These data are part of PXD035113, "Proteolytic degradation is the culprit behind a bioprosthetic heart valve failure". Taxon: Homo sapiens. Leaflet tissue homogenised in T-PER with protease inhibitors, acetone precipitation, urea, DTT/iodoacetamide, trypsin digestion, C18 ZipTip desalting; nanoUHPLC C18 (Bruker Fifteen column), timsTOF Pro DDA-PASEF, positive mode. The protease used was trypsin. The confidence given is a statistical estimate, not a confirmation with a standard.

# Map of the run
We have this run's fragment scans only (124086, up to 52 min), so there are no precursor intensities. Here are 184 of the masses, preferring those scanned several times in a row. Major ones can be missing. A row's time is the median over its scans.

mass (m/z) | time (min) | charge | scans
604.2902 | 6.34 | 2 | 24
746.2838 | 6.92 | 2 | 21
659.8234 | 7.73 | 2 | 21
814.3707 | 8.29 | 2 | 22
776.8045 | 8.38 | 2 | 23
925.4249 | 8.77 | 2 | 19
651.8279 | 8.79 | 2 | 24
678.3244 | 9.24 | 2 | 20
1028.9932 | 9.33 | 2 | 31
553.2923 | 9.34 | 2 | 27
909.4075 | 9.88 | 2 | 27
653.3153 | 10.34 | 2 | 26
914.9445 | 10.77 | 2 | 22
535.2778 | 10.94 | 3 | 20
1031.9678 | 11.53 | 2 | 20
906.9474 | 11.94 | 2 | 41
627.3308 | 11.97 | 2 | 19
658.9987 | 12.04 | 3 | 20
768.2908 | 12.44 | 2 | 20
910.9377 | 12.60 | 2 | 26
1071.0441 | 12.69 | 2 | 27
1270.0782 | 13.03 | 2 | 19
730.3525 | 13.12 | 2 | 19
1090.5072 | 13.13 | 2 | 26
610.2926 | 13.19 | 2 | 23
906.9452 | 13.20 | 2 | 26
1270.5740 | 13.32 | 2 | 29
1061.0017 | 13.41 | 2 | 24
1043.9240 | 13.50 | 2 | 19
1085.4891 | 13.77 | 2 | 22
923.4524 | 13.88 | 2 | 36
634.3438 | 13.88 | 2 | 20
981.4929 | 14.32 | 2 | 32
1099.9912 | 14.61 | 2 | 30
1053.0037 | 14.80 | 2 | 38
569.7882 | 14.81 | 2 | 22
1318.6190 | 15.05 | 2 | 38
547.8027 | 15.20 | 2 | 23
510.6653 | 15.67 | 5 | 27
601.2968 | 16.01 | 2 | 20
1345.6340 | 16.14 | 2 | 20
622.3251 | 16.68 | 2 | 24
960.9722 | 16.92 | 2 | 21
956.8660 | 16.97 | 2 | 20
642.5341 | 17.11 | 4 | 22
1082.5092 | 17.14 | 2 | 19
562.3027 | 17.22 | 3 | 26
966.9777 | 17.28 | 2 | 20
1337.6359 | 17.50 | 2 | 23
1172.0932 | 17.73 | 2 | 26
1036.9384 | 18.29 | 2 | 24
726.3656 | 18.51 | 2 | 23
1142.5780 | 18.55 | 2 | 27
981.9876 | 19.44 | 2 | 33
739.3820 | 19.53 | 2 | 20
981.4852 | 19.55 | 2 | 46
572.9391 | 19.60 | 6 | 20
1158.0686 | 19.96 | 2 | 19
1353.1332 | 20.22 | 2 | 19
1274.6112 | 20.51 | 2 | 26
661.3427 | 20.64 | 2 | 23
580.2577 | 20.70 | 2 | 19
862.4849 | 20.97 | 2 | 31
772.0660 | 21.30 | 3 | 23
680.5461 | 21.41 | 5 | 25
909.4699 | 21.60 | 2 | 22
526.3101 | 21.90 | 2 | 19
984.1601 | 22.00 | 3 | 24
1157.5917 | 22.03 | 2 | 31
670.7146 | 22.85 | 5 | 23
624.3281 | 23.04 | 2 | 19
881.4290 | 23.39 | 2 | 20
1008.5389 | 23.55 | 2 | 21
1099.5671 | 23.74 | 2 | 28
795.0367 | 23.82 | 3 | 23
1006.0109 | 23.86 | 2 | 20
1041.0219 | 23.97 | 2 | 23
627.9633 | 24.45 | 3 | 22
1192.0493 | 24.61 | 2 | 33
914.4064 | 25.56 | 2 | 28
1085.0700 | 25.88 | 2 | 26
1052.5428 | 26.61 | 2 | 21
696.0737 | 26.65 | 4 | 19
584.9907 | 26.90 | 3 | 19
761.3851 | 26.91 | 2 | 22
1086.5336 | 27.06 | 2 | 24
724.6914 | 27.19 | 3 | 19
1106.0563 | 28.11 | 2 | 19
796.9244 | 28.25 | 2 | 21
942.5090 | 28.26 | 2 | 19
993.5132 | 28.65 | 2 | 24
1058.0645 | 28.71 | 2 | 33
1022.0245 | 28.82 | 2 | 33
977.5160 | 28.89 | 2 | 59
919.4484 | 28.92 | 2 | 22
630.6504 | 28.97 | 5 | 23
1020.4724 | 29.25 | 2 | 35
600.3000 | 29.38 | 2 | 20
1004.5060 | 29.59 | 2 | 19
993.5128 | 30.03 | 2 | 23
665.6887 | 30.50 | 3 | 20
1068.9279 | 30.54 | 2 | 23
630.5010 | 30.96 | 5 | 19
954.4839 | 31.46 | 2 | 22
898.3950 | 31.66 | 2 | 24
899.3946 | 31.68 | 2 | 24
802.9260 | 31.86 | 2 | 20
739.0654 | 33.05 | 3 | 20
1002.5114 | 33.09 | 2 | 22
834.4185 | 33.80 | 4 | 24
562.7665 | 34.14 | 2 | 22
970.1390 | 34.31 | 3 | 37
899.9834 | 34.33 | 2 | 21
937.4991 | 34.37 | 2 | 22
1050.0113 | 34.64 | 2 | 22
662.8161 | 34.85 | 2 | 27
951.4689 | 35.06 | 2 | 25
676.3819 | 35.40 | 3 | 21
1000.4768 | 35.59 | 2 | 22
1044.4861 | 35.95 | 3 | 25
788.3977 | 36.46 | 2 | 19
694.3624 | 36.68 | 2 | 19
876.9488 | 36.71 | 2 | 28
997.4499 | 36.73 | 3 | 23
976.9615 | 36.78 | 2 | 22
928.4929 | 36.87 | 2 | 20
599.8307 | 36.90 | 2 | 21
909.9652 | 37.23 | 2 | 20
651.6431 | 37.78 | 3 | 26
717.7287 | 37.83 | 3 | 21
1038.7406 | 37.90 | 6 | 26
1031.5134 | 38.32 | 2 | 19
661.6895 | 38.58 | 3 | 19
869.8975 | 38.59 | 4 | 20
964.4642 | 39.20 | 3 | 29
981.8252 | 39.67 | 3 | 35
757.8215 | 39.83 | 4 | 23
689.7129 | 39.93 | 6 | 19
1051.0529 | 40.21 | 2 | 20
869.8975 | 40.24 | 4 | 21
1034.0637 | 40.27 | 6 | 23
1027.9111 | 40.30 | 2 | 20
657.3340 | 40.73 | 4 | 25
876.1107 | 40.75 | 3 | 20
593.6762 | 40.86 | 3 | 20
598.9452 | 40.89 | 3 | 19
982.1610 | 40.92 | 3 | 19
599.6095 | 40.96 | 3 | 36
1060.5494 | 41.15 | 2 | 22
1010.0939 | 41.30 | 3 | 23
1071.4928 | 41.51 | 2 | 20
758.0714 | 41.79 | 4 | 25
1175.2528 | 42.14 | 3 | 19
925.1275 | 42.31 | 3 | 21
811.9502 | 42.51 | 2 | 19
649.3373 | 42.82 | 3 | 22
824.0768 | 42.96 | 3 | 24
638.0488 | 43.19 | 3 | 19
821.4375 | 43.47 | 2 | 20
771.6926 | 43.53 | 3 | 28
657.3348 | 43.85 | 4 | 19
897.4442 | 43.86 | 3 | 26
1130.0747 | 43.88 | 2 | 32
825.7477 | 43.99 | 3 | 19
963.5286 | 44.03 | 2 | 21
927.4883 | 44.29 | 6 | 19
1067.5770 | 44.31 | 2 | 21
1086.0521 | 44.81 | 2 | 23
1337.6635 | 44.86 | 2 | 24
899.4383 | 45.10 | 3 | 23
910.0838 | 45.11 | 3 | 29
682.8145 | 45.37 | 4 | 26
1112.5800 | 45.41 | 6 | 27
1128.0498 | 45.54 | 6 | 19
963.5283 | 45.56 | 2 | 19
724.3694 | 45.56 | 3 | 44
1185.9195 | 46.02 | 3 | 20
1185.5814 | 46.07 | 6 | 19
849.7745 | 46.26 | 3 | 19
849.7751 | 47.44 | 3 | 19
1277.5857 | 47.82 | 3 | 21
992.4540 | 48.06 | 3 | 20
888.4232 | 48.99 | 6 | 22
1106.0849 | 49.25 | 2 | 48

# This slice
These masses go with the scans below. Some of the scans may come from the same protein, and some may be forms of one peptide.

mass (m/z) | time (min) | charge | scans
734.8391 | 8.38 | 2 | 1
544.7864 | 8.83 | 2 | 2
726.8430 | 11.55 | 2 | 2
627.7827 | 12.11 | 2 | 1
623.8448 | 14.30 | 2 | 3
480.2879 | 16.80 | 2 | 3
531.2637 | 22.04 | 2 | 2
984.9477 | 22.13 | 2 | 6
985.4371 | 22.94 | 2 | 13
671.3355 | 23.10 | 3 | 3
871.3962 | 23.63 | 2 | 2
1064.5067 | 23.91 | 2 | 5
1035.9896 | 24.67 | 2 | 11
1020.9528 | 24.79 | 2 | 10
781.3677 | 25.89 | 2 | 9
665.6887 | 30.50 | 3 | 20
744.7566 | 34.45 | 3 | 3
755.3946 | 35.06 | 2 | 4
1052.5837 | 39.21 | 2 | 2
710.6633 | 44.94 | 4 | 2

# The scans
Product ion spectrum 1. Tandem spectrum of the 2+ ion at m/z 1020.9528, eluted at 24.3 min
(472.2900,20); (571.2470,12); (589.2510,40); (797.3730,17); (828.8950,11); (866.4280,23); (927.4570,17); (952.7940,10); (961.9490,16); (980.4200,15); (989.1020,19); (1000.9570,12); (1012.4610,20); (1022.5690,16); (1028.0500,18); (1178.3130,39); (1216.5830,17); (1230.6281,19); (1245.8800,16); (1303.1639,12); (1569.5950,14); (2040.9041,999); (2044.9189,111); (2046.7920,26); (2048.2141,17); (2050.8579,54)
Fragment matches: 472.2900: y4, 589.2510: b6, 1569.5950: b14, 571.2470: b6-H2O, 2040.9041: precursor
Sequences that fit: {"PDSSTTGPWC(+57.02)YTTDPTVR": "60%"}
Source protein: Prothrombin (F2, P00734), if the peptide is right

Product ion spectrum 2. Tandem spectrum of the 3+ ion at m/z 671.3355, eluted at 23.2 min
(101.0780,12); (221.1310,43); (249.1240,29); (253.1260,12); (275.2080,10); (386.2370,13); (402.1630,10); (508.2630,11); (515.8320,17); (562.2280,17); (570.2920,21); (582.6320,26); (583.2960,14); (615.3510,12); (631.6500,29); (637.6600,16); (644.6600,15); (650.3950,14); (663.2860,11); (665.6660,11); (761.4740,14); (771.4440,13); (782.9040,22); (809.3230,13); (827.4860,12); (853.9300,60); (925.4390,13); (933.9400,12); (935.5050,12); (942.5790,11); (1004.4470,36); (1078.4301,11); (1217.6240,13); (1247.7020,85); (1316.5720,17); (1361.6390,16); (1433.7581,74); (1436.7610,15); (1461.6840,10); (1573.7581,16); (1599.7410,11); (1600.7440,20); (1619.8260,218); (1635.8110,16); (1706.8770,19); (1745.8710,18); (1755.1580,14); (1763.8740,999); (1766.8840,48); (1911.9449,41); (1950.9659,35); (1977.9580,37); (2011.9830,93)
Fragment matches: 275.2080: y2, 515.8320: y8(2+), 1247.7020: y10, 1433.7581: y12, 1619.8260: y14, 1706.8770: y15, 853.9300: y15(2+), 1763.8740: y16, 249.1240: b2, 1461.6840: b14, 386.2370: y3-H2O, 615.3510: y10-H2O(2+), 1745.8710: y16-H2O, 221.1310: a2, 665.6660: precursor-NH3(3+)
Sequences that fit: {"TFGSGEADC(+57.02)GLRPLFEKK": "90%"}
Source protein: Prothrombin (F2, P00734)

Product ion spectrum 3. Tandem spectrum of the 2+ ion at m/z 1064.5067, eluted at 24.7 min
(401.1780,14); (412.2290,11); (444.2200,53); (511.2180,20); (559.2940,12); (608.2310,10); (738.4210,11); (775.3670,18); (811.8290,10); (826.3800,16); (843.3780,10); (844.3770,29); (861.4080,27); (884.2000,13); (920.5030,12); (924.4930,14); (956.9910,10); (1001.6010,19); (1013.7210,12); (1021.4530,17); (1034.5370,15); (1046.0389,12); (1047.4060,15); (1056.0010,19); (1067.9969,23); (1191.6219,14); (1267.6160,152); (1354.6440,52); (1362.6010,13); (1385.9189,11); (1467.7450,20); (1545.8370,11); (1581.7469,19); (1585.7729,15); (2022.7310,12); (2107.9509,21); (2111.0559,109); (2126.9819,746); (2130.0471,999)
Fragment matches: 444.2200: y3, 1267.6160: y10, 1354.6440: y11, 1467.7450: y12, 1581.7469: y13, 861.4080: b9, 843.3780: b9-H2O, 844.3770: b9-NH3, 1056.0010: precursor-NH3(2+)
Sequences that fit: {"SEGSSVNLSPPLEQC(+57.02)VPD(+57.02)R": "35%"}
Source protein: Prothrombin (F2, P00734), if the peptide is right

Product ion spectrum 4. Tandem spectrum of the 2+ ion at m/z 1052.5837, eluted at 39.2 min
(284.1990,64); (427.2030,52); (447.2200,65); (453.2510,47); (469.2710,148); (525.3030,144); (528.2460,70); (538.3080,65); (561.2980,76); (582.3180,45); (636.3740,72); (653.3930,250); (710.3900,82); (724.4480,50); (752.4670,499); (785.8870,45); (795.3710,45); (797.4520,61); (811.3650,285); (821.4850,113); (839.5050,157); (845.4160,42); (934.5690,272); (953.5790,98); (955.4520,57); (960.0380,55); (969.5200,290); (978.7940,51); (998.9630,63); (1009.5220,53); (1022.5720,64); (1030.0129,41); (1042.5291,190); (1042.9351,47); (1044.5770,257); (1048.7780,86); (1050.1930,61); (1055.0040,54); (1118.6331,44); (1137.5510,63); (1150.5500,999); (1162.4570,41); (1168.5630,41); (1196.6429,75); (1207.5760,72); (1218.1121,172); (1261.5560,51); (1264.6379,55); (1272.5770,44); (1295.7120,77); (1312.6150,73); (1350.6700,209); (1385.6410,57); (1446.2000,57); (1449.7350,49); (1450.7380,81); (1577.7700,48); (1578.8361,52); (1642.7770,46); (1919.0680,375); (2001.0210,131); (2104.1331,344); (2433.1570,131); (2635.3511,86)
Fragment matches: 969.5200: y8, 1196.6429: y10, 1295.7120: y11, 1919.0680: y17, 960.0380: y17(2+), 582.3180: b6, 710.3900: b7, 1022.5720: b10, 1118.6331: b11-NH3
Sequences that fit: {"GQPSVLQVVNLPIVERPVC(+57.02)": "75%"}
Source protein: Prothrombin (F2, P00734), if the peptide is right

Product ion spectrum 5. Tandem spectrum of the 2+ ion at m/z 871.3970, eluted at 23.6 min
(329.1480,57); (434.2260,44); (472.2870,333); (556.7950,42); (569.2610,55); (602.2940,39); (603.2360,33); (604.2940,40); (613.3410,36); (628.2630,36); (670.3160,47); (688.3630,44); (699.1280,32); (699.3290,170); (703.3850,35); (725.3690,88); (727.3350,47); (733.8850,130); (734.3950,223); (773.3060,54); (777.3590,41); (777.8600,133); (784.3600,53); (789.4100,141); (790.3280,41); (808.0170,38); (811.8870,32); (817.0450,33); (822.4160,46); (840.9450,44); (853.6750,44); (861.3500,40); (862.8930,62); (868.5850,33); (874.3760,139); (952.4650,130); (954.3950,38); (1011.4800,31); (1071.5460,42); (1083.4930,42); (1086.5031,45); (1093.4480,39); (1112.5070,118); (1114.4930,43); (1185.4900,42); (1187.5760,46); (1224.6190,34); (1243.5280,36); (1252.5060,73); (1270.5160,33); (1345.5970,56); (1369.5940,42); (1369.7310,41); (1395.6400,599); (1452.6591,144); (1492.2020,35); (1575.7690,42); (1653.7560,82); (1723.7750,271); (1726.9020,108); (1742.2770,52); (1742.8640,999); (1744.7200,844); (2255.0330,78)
Fragment matches: 472.2870: y4, 688.3630: y6, 789.4100: y7, 952.4650: y8, 1112.5070: y9, 1395.6400: y11, 1452.6591: y12, 777.3590: y13(2+), 790.3280: b7, 1270.5160: b11, 329.1480: b4-H2O, 1252.5060: b11-H2O, 862.8930: precursor-NH3(2+)
Sequences that fit: {"STTGPWC(+57.02)YTTDPTVR": "99%"}
Source protein: Prothrombin (F2, P00734)

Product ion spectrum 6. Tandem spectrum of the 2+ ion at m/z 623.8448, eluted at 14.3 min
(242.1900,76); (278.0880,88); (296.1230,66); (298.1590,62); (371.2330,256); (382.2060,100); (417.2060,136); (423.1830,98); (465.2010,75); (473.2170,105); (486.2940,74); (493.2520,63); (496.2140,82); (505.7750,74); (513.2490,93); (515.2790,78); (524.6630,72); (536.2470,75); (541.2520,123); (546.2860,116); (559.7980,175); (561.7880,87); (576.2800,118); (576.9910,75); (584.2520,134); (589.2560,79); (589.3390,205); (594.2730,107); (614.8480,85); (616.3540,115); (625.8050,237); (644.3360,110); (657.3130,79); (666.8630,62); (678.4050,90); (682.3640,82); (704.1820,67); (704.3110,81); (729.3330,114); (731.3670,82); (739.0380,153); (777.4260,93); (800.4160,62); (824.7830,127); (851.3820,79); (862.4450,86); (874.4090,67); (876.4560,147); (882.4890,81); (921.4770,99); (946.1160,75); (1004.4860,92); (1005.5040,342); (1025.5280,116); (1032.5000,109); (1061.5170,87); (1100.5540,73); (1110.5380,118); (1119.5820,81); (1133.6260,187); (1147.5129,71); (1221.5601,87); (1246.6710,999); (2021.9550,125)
Fragment matches: 589.3390: y6, 876.4560: y8, 1005.5040: y9, 1133.6260: y10, 242.1900: b2, 371.2330: b3, 1100.5540: b10, 1025.5280: b9-H2O, 614.8480: precursor-H2O(2+)
Sequences that fit: {"LKETWTANVGK": "50%"}
Source protein: Prothrombin (F2, P00734), if the peptide is right

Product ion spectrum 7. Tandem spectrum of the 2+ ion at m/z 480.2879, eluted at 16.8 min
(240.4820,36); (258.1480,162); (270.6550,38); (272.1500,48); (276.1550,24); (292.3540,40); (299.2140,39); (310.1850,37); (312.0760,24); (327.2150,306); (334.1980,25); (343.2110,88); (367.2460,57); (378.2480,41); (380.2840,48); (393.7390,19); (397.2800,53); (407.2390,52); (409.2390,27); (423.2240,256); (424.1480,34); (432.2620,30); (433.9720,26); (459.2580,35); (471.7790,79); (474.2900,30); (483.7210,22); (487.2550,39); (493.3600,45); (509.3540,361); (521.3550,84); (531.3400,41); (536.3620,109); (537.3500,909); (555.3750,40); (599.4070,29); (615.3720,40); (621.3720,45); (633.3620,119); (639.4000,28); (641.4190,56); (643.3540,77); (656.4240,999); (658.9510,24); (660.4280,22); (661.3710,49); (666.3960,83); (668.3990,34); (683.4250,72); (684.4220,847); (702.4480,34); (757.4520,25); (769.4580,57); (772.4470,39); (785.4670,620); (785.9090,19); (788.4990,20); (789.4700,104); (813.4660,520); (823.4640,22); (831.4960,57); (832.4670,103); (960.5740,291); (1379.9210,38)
Fragment matches: 276.1550: y2, 423.2240: y3, 633.3620: y5, 789.4700: y6, 327.2150: b3, 537.3500: b5, 684.4220: b6, 813.4660: b7, 407.2390: b7(2+), 258.1480: y2-H2O, 772.4470: y6-NH3, 310.1850: b3-NH3, 334.1980: b6-NH3(2+), 299.2140: a3, 509.3540: a5, 656.4240: a6, 785.4670: a7, 471.7790: precursor-NH3(2+), 367.2460: internal-LRP, 487.2550: internal-PLFE
Sequences that fit: {"GLRPLFEK": "95%"}
Source protein: Prothrombin (F2, P00734)

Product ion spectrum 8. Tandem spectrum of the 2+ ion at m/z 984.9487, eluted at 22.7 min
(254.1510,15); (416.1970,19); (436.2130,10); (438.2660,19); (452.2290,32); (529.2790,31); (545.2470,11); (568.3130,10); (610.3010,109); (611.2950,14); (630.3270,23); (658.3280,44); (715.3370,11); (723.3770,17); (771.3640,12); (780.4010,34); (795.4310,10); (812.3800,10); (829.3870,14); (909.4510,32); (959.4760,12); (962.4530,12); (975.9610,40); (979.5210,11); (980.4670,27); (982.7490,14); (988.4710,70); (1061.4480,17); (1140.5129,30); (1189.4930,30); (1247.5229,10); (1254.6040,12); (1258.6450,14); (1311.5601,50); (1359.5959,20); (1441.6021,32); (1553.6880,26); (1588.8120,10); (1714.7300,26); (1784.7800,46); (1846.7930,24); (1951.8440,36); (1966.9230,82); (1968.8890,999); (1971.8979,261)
Fragment matches: 452.2290: y3, 610.3010: y5, 723.3770: y6, 780.4010: y7, 909.4510: y8, 980.4670: y9, 1140.5129: y10, 1311.5601: y12, 1553.6880: y14, 1784.7800: y16, 416.1970: b4, 529.2790: b5, 658.3280: b6, 715.3370: b7, 829.3870: b8, 1189.4930: b11, 1359.5959: b13, 962.4530: y9-H2O, 630.3270: a6, 975.9610: precursor-H2O(2+), 1968.8890: precursor
Sequences that fit: {"LAAC(+57.02)LEGNC(+57.02)AEGLGTNYR": "99%"}
Source protein: Prothrombin (F2, P00734)

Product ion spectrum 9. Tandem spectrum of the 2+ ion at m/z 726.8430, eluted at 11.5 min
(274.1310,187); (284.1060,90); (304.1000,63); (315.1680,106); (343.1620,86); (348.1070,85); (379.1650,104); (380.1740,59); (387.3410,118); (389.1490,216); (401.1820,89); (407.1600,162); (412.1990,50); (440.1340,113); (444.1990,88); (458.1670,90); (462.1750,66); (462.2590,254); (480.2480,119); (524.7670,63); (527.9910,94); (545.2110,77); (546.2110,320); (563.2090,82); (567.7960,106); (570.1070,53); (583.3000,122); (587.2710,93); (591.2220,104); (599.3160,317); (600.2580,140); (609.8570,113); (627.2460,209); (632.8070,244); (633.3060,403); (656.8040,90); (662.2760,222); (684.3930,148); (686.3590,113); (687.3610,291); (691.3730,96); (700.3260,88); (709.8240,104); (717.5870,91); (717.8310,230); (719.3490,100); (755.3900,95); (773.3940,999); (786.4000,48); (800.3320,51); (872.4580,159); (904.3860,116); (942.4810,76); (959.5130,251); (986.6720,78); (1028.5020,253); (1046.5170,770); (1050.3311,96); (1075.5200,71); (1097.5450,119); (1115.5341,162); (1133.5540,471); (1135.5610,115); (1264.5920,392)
Fragment matches: 686.3590: y6, 773.3940: y7, 872.4580: y8, 480.2480: y9(2+), 1046.5170: y10, 1133.5540: y11, 1264.5920: y12, 632.8070: y12(2+), 407.1600: b4, 1028.5020: y10-H2O, 1115.5341: y11-H2O, 389.1490: b4-H2O, 563.2090: b6-H2O, 662.2760: b7-H2O, 587.2710: b12-H2O(2+), 379.1650: a4, 717.8310: precursor-H2O(2+)
Sequences that fit: {"STMSSSVSSHLSSR": "99%"}
Source protein: Fibronectin type III domain-containing protein 1 (FNDC1, Q4ZHG4)

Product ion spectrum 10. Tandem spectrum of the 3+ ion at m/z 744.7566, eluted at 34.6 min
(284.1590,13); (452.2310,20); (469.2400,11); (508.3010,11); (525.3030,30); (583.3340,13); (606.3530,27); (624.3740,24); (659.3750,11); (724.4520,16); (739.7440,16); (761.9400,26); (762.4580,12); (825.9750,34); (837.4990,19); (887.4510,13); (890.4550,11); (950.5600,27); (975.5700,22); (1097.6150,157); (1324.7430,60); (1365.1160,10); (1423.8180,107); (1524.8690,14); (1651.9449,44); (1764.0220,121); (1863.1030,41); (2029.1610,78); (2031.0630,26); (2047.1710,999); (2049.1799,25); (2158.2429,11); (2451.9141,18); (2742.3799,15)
Fragment matches: 659.3750: y5, 1097.6150: y9, 1324.7430: y11, 1423.8180: y12, 761.9400: y13(2+), 825.9750: y14(2+), 1764.0220: y15, 1863.1030: y16, 975.5700: y17(2+), 2047.1710: y18, 469.2400: b5, 2029.1610: y18-H2O, 2158.2429: y19-NH3, 284.1590: internal-PSV, 525.3030: internal-PSVLQ, 624.3740: internal-PSVLQV
Sequences that fit: {"GQPSVLQVVNLPIVERPVC(+57.02)K": "99%"}
Source protein: Prothrombin (F2, P00734)

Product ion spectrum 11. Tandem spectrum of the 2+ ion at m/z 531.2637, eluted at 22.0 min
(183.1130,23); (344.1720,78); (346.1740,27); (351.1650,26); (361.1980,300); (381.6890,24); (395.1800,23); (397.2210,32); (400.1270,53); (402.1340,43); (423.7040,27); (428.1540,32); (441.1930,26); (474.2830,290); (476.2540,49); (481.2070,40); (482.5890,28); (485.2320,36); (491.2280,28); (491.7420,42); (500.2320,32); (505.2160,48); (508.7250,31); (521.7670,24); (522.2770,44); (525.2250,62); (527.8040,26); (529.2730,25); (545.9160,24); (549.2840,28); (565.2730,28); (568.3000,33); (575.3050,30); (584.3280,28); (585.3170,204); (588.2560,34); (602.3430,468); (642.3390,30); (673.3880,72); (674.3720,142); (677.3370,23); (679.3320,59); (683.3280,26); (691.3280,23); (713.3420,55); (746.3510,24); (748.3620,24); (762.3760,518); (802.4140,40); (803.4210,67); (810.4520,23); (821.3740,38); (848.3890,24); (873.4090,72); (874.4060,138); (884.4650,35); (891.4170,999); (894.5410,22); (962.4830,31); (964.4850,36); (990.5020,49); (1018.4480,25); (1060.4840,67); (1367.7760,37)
Fragment matches: 361.1980: y2, 474.2830: y3, 602.3430: y4, 762.3760: y5, 381.6890: y5(2+), 891.4170: y6, 588.2560: b5, 344.1720: y2-NH3, 584.3280: y4-H2O, 585.3170: y4-NH3, 873.4090: y6-H2O, 683.3280: b6-H2O
Sequences that fit: {"GIEC(+57.02)QLWR": "99%"}
Source protein: Prothrombin (F2, P00734)

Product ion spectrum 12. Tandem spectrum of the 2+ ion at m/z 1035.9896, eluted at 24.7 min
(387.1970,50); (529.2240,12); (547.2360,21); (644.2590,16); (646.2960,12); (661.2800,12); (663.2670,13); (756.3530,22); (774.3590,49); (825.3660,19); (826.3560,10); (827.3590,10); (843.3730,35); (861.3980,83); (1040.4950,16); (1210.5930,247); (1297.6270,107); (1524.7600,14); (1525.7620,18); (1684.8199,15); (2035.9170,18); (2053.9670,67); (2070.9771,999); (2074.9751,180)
Fragment matches: 387.1970: y3, 646.2960: y5, 1210.5930: y10, 1524.7600: y13, 547.2360: b6, 661.2800: b7, 774.3590: b8, 861.3980: b9, 1297.6270: b13, 529.2240: b6-H2O, 644.2590: b7-NH3, 756.3530: b8-H2O, 843.3730: b9-H2O, 2070.9771: precursor, 1525.7620: y13 iso1
Sequences that fit: {"SEGSSVNLSPPLEQC(+57.02)VPDR": "90%"}
Source protein: Prothrombin (F2, P00734)

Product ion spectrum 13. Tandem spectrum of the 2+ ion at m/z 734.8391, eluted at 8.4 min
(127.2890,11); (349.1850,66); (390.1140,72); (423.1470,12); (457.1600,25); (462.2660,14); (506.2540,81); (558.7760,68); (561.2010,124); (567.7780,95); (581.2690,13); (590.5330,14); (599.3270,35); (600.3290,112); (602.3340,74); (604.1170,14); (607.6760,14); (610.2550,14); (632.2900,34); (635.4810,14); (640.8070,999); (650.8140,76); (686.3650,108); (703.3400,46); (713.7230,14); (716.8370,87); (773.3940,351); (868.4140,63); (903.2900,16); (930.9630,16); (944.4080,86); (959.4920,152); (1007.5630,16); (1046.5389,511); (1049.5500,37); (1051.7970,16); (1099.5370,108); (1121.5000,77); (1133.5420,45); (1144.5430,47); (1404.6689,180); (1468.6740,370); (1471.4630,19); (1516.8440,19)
Relative to scan 9, the neutral mass is about 15.99 Da heavier. Shared peaks include scan 9's y6, y7, y10 and y11. Moved by the same mass, divided by the ion's charge: scan 9's b4 to 423.1470, y12(2+) to 640.8070.
Fragment matches: 349.1850: y3, 462.2660: y4, 599.3270: y5, 686.3650: y6, 773.3940: y7, 959.4920: y9, 1046.5389: y10, 1133.5420: y11, 640.8070: y12(2+), 423.1470: b4, 558.7760: y11-NH3(2+), 632.2900: y12-NH3(2+), 1468.6740: precursor
Sequences that fit: {"STM(+15.99)SSSVSSHLSSR": "99%"}
Source protein: Fibronectin type III domain-containing protein 1 (FNDC1, Q4ZHG4)

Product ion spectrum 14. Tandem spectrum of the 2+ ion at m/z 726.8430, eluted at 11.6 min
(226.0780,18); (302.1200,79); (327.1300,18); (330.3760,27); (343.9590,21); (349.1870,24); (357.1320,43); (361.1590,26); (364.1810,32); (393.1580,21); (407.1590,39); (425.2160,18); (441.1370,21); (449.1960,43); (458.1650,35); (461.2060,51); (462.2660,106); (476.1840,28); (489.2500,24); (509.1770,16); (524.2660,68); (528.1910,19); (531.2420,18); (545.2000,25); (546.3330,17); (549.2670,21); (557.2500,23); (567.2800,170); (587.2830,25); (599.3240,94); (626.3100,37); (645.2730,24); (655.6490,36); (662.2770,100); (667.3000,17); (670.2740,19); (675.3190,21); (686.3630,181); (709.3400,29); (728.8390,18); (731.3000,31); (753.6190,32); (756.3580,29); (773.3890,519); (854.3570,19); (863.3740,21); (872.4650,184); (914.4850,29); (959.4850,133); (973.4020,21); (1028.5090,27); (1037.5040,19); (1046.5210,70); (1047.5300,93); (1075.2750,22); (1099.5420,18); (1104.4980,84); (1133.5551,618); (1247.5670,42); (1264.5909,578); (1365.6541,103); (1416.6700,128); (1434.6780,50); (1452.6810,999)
The same precursor as scan 9 and at about the same time. Shared peaks include that scan's b4, y6, y7, y8, y10, y11 and y12.
Fragment matches: 349.1870: y3, 462.2660: y4, 599.3240: y5, 686.3630: y6, 773.3890: y7, 872.4650: y8, 959.4850: y9, 1046.5210: y10, 1133.5551: y11, 567.2800: y11(2+), 1264.5909: y12, 1365.6541: y13, 407.1590: b4, 854.3570: b9, 1104.4980: b11, 756.3580: y7-NH3, 1028.5090: y10-H2O, 1247.5670: y12-NH3, 302.1200: b3-H2O, 476.1840: b5-H2O, 662.2770: b7-H2O, 973.4020: b10-H2O, 1452.6810: precursor, 425.2160: internal-SSHL
Sequences that fit: {"STMSSSVSSHLSSR": "99%"}
Source protein: Fibronectin type III domain-containing protein 1 (FNDC1, Q4ZHG4)

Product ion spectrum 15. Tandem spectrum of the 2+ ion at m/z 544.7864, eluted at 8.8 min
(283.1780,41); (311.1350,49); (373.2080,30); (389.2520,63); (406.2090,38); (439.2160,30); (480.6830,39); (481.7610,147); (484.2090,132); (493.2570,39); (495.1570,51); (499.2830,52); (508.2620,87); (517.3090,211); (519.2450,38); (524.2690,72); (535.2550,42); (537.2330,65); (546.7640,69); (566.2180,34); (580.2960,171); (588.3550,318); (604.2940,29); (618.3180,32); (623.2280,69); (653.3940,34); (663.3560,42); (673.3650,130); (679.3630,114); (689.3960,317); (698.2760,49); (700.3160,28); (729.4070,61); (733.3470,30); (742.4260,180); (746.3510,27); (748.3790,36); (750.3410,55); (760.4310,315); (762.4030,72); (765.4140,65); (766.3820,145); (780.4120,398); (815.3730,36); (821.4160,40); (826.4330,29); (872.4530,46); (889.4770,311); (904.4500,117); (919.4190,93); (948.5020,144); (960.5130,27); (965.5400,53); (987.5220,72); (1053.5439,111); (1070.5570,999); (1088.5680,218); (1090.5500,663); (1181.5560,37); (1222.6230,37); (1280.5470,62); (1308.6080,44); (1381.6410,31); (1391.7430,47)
Fragment matches: 389.2520: y3, 517.3090: y4, 588.3550: y5, 689.3960: y6, 760.4310: y7, 889.4770: y8, 960.5130: y9, 742.4260: y7-H2O, 872.4530: y8-NH3, 311.1350: b3-H2O, 484.2090: b5-NH3, 1088.5680: precursor
Sequences that fit: {"QAEATAQTLR": "99%"}
Source protein: Fibronectin type III domain-containing protein 1 (FNDC1, Q4ZHG4)

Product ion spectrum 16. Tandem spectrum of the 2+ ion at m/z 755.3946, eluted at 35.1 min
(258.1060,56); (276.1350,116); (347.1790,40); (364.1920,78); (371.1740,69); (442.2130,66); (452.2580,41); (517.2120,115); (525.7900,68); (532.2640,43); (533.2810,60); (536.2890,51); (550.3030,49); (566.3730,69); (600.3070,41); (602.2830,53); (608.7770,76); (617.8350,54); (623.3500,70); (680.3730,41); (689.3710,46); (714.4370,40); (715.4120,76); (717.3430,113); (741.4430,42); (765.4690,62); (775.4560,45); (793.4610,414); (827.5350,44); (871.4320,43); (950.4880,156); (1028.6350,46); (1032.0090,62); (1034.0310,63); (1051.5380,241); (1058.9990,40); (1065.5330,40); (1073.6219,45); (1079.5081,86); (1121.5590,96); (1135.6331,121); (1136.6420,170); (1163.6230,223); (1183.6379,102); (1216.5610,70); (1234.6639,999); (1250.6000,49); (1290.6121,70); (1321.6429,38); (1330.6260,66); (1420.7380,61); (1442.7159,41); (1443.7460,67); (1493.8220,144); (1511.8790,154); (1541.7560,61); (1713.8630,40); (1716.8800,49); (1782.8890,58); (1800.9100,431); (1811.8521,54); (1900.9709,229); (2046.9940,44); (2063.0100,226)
Fragment matches: 276.1350: y2, 717.3430: y6, 623.3500: b6, 680.3730: b7, 793.4610: b8, 1163.6230: b11, 1234.6639: b12, 617.8350: b12(2+), 1420.7380: b13, 775.4560: b8-H2O, 1135.6331: a11, 371.1740: internal-LPC(+57.02), 442.2130: internal-PC(+57.02)LA, 1136.6420: a11 iso1
Sequences that fit: {"LAVTTHGLPC(+57.02)LAWA": "70%"}
Source protein: Prothrombin (F2, P00734), if the peptide is right

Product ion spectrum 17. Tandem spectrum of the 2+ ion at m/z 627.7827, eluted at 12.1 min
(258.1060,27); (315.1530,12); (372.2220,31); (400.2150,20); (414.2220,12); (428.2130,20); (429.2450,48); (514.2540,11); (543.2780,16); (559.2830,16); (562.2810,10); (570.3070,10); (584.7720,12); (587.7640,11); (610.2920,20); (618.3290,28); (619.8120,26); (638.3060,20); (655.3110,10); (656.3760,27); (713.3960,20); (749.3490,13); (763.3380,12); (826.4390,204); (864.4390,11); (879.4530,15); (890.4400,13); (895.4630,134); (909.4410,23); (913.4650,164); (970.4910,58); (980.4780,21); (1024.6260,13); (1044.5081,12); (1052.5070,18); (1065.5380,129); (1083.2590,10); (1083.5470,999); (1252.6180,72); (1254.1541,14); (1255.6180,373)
Compared with scan 8, the neutral mass is about 714.33 Da lighter. Recurring here: that scan's y5, y8 and y9.
Fragment matches: 610.2920: y5, 909.4410: y8, 980.4780: y9
Sequences that fit: {"NC(+57.02)AEGLGTNYR": "55%"}
Source protein: Prothrombin (F2, P00734), if the peptide is right

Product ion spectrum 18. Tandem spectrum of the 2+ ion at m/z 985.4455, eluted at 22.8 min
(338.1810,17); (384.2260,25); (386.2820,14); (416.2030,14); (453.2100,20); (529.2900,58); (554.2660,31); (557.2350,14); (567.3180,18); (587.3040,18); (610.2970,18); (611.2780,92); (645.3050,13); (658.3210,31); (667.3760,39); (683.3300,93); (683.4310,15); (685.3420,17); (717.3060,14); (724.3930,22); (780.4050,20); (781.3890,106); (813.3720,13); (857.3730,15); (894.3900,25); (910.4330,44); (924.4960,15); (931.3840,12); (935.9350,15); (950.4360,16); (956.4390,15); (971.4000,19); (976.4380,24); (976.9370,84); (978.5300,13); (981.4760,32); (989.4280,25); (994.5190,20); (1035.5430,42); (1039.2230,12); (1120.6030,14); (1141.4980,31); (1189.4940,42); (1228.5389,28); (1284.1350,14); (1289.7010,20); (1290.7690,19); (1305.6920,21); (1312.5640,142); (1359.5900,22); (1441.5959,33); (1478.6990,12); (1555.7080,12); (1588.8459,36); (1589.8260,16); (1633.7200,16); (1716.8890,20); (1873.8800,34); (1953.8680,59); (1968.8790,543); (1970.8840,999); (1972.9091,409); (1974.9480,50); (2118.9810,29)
Against scan 8, this peptide measures about 0.99 Da heavier. Recurring here: that scan's b4, b5, b6, b11 and b13. Moved by the same mass: that scan's y7 to 781.3890, y8 to 910.4330, y9 to 981.4760, y10 to 1141.4980, y12 to 1312.5640.
Fragment matches: 338.1810: y2, 453.2100: y3, 554.2660: y4, 611.2780: y5, 781.3890: y7, 910.4330: y8, 981.4760: y9, 1141.4980: y10, 1312.5640: y12, 1441.5959: y13, 416.2030: b4, 529.2900: b5, 658.3210: b6, 989.4280: b9, 1189.4940: b11, 1359.5900: b13, 971.4000: b9-H2O, 976.4380: precursor-H2O(2+), 976.9370: precursor-NH3(2+)
Sequences that fit: {"LAAC(+57.02)LEGNC(+57.02)AEGLGTN(+0.98)YR": "98%"}
Source protein: Prothrombin (F2, P00734)

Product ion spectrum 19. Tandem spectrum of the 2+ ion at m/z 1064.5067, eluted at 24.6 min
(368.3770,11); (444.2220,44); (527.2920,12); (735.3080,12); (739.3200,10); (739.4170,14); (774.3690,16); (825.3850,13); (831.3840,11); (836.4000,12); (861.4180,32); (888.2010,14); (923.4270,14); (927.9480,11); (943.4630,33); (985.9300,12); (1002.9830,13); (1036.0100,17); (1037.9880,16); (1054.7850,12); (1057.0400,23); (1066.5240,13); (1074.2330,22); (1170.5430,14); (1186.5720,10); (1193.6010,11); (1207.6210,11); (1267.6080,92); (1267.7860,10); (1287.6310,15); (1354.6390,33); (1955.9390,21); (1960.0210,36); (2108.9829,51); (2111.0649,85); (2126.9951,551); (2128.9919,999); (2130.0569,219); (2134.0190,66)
Fragment matches: 444.2220: y3, 831.3840: y6, 1170.5430: y9, 1267.6080: y10, 1354.6390: y11, 927.9480: y16(2+), 774.3690: b8
Sequences that fit: {"SEGSSVNLSPPLEQC(+57.02)VPD(+57.02)R": "40%"}
Source protein: Prothrombin (F2, P00734), if the peptide is right

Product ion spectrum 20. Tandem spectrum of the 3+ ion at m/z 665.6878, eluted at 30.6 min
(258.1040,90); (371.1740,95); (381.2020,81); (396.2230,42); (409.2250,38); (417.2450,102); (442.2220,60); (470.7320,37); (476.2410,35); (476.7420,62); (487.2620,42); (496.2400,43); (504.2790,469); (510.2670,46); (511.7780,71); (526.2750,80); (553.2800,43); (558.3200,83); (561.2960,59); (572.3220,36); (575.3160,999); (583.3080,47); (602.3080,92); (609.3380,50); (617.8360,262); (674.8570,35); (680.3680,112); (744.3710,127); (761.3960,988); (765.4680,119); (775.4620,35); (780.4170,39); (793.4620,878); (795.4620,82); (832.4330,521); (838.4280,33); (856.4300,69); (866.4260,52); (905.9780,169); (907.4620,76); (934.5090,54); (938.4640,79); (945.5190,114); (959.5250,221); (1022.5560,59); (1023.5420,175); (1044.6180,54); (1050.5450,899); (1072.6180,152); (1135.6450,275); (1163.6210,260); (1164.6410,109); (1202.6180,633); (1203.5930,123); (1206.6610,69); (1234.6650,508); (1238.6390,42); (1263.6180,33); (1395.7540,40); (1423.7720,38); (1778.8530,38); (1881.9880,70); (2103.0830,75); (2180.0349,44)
Fragment matches: 417.2450: y4, 504.2790: y5, 575.3160: y6, 761.3960: y7, 381.2020: y7(2+), 832.4330: y8, 945.5190: y9, 553.2800: y10(2+), 1202.6180: y11, 856.4300: y16(2+), 905.9780: y17(2+), 1881.9880: y18, 680.3680: b7, 793.4620: b8, 1050.5450: b10, 1163.6210: b11, 1234.6650: b12, 617.8360: b12(2+), 744.3710: y7-NH3, 765.4680: a8, 371.1740: internal-LPC(+57.02)
Sequences that fit: {"LAVTTHGLPC(+57.02)LAWASAQAK": "99%"}
Source protein: Prothrombin (F2, P00734)

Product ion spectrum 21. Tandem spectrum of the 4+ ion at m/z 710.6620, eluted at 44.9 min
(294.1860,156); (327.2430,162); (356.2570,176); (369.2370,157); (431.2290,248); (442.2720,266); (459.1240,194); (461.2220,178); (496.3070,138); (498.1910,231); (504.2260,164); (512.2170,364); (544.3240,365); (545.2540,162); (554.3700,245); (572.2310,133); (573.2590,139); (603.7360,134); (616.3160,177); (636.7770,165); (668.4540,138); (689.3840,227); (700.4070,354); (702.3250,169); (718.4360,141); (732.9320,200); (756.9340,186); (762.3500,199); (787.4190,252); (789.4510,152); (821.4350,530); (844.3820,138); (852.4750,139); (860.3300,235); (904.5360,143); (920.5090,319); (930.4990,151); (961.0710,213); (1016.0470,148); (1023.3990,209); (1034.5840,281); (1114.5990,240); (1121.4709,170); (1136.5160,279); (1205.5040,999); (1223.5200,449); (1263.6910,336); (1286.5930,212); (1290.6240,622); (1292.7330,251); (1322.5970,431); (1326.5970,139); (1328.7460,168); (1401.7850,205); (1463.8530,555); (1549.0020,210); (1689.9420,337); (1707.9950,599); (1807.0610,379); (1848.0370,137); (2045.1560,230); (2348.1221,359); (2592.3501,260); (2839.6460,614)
Fragment matches: 294.1860: y2, 544.3240: y4, 821.4350: y6, 920.5090: y7, 1263.6910: y10, 2045.1560: y17, 852.4750: y22(3+), 554.3700: b6, 1463.8530: b14, 1707.9950: b16, 1807.0610: b17, 787.4190: y13-H2O(2+), 1689.9420: b16-H2O, 2839.6460: precursor, 327.2430: internal-KVV
Sequences that fit: {"GKVVGLIQDLKPNTIMVLVNYIHFK": "90%"}
Source protein: Thyroxine-binding globulin (SERPINA7, P05543)

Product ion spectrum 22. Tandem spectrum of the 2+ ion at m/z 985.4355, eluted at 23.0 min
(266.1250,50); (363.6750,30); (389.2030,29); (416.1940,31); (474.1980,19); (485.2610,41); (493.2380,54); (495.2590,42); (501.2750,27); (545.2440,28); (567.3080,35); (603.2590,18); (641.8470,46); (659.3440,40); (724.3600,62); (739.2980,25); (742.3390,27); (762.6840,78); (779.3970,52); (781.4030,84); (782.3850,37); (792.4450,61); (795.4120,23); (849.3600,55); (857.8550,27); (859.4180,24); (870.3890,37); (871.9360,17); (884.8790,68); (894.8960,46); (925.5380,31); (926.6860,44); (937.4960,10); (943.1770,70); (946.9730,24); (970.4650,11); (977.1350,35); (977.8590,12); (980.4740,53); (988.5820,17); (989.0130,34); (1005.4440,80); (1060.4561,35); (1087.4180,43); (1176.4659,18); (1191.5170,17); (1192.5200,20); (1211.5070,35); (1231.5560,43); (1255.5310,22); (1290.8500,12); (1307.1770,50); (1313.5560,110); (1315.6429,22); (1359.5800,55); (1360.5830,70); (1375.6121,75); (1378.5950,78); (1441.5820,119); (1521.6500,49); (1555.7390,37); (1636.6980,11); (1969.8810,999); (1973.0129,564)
Fragment matches: 724.3600: y6, 1255.5310: y11, 1441.5820: y13, 857.8550: y15(2+), 416.1940: b4, 1060.4561: b10, 1359.5800: b13, 1360.5830: b13 iso1
Sequences that fit: {"LAAC(+57.02)LEGNC(+57.02)AEGLGTN(+0.98)YR": "25%", "LAAC(+57.02)LEGN(+0.98)C(+57.02)AEGLGTNYR": "20%"}
Source protein: Prothrombin (F2, P00734), if the peptide is right

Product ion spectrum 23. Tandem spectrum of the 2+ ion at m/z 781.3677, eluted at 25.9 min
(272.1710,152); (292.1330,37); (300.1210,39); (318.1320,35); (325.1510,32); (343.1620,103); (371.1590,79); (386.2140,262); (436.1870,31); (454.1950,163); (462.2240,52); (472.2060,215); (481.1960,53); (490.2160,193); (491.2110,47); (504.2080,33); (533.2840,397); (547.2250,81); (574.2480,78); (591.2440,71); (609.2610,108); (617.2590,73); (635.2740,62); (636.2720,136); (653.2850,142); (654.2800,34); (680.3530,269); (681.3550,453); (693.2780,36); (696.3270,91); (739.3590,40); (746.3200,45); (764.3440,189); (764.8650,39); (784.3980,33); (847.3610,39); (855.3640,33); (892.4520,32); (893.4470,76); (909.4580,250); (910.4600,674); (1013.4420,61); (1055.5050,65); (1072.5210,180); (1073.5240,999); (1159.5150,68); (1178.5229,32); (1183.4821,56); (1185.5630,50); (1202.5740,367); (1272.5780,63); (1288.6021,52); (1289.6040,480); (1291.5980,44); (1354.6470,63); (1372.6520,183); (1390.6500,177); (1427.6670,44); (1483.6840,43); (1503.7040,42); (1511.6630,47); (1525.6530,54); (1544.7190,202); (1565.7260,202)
Fragment matches: 272.1710: y2, 386.2140: y3, 533.2840: y4, 680.3530: y5, 909.4580: y7, 1072.5210: y8, 1288.6021: y10, 490.2160: b5, 653.2850: b6, 1055.5050: y8-NH3, 343.1620: b4-H2O, 472.2060: b5-H2O, 635.2740: b6-H2O, 462.2240: a5, 300.1210: internal-TSE-H2O, 318.1320: internal-TSE, 481.1960: internal-TSEY
Sequences that fit: {"TATSEYQTFFNPR": "99%"}
Source protein: Prothrombin (F2, P00734)

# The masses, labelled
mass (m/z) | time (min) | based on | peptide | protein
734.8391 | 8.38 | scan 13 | STM(+15.99)SSSVSSHLSSR | FNDC1
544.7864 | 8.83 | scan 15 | QAEATAQTLR | FNDC1
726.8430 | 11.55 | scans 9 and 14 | STMSSSVSSHLSSR | FNDC1
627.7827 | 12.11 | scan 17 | NC(+57.02)AEGLGTNYR (uncertain) | F2, if the peptide is right
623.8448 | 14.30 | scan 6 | LKETWTANVGK (uncertain) | F2, if the peptide is right
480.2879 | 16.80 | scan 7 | GLRPLFEK | F2
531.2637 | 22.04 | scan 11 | GIEC(+57.02)QLWR | F2
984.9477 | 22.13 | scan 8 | LAAC(+57.02)LEGNC(+57.02)AEGLGTNYR | F2
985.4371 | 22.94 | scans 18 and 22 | LAAC(+57.02)LEGNC(+57.02)AEGLGTN(+0.98)YR | F2
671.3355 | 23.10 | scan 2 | TFGSGEADC(+57.02)GLRPLFEKK | F2
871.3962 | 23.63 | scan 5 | STTGPWC(+57.02)YTTDPTVR | F2
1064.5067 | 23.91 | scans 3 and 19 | SEGSSVNLSPPLEQC(+57.02)VPD(+57.02)R (only a guess) | F2, if the peptide is right
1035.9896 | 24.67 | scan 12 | SEGSSVNLSPPLEQC(+57.02)VPDR | F2
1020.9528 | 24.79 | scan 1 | PDSSTTGPWC(+57.02)YTTDPTVR (uncertain) | F2, if the peptide is right
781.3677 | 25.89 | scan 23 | TATSEYQTFFNPR | F2
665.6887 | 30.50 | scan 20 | LAVTTHGLPC(+57.02)LAWASAQAK | F2
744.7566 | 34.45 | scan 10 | GQPSVLQVVNLPIVERPVC(+57.02)K | F2
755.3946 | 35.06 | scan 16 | LAVTTHGLPC(+57.02)LAWA (uncertain) | F2, if the peptide is right
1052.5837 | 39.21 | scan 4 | GQPSVLQVVNLPIVERPVC(+57.02) (uncertain) | F2, if the peptide is right
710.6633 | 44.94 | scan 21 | GKVVGLIQDLKPNTIMVLVNYIHFK | SERPINA7

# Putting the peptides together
- Scans 2, 5, 7, 8, 10, 11, 12, 18, 20 and 23: 9 peptides of Prothrombin (F2, P00734). These scans cover residues 100-117, 126-133, 163-177, 199-217, 225-243, 315-345 and 518-537 of its 622 residues. Scans 1, 3, 4, 6, 16, 17, 19 and 22 may belong here too.
- Scans 9, 13, 14 and 15: 2 peptides of Fibronectin type III domain-containing protein 1 (FNDC1, Q4ZHG4). These scans cover residues 761-774 and 800-809 of its 1894 residues.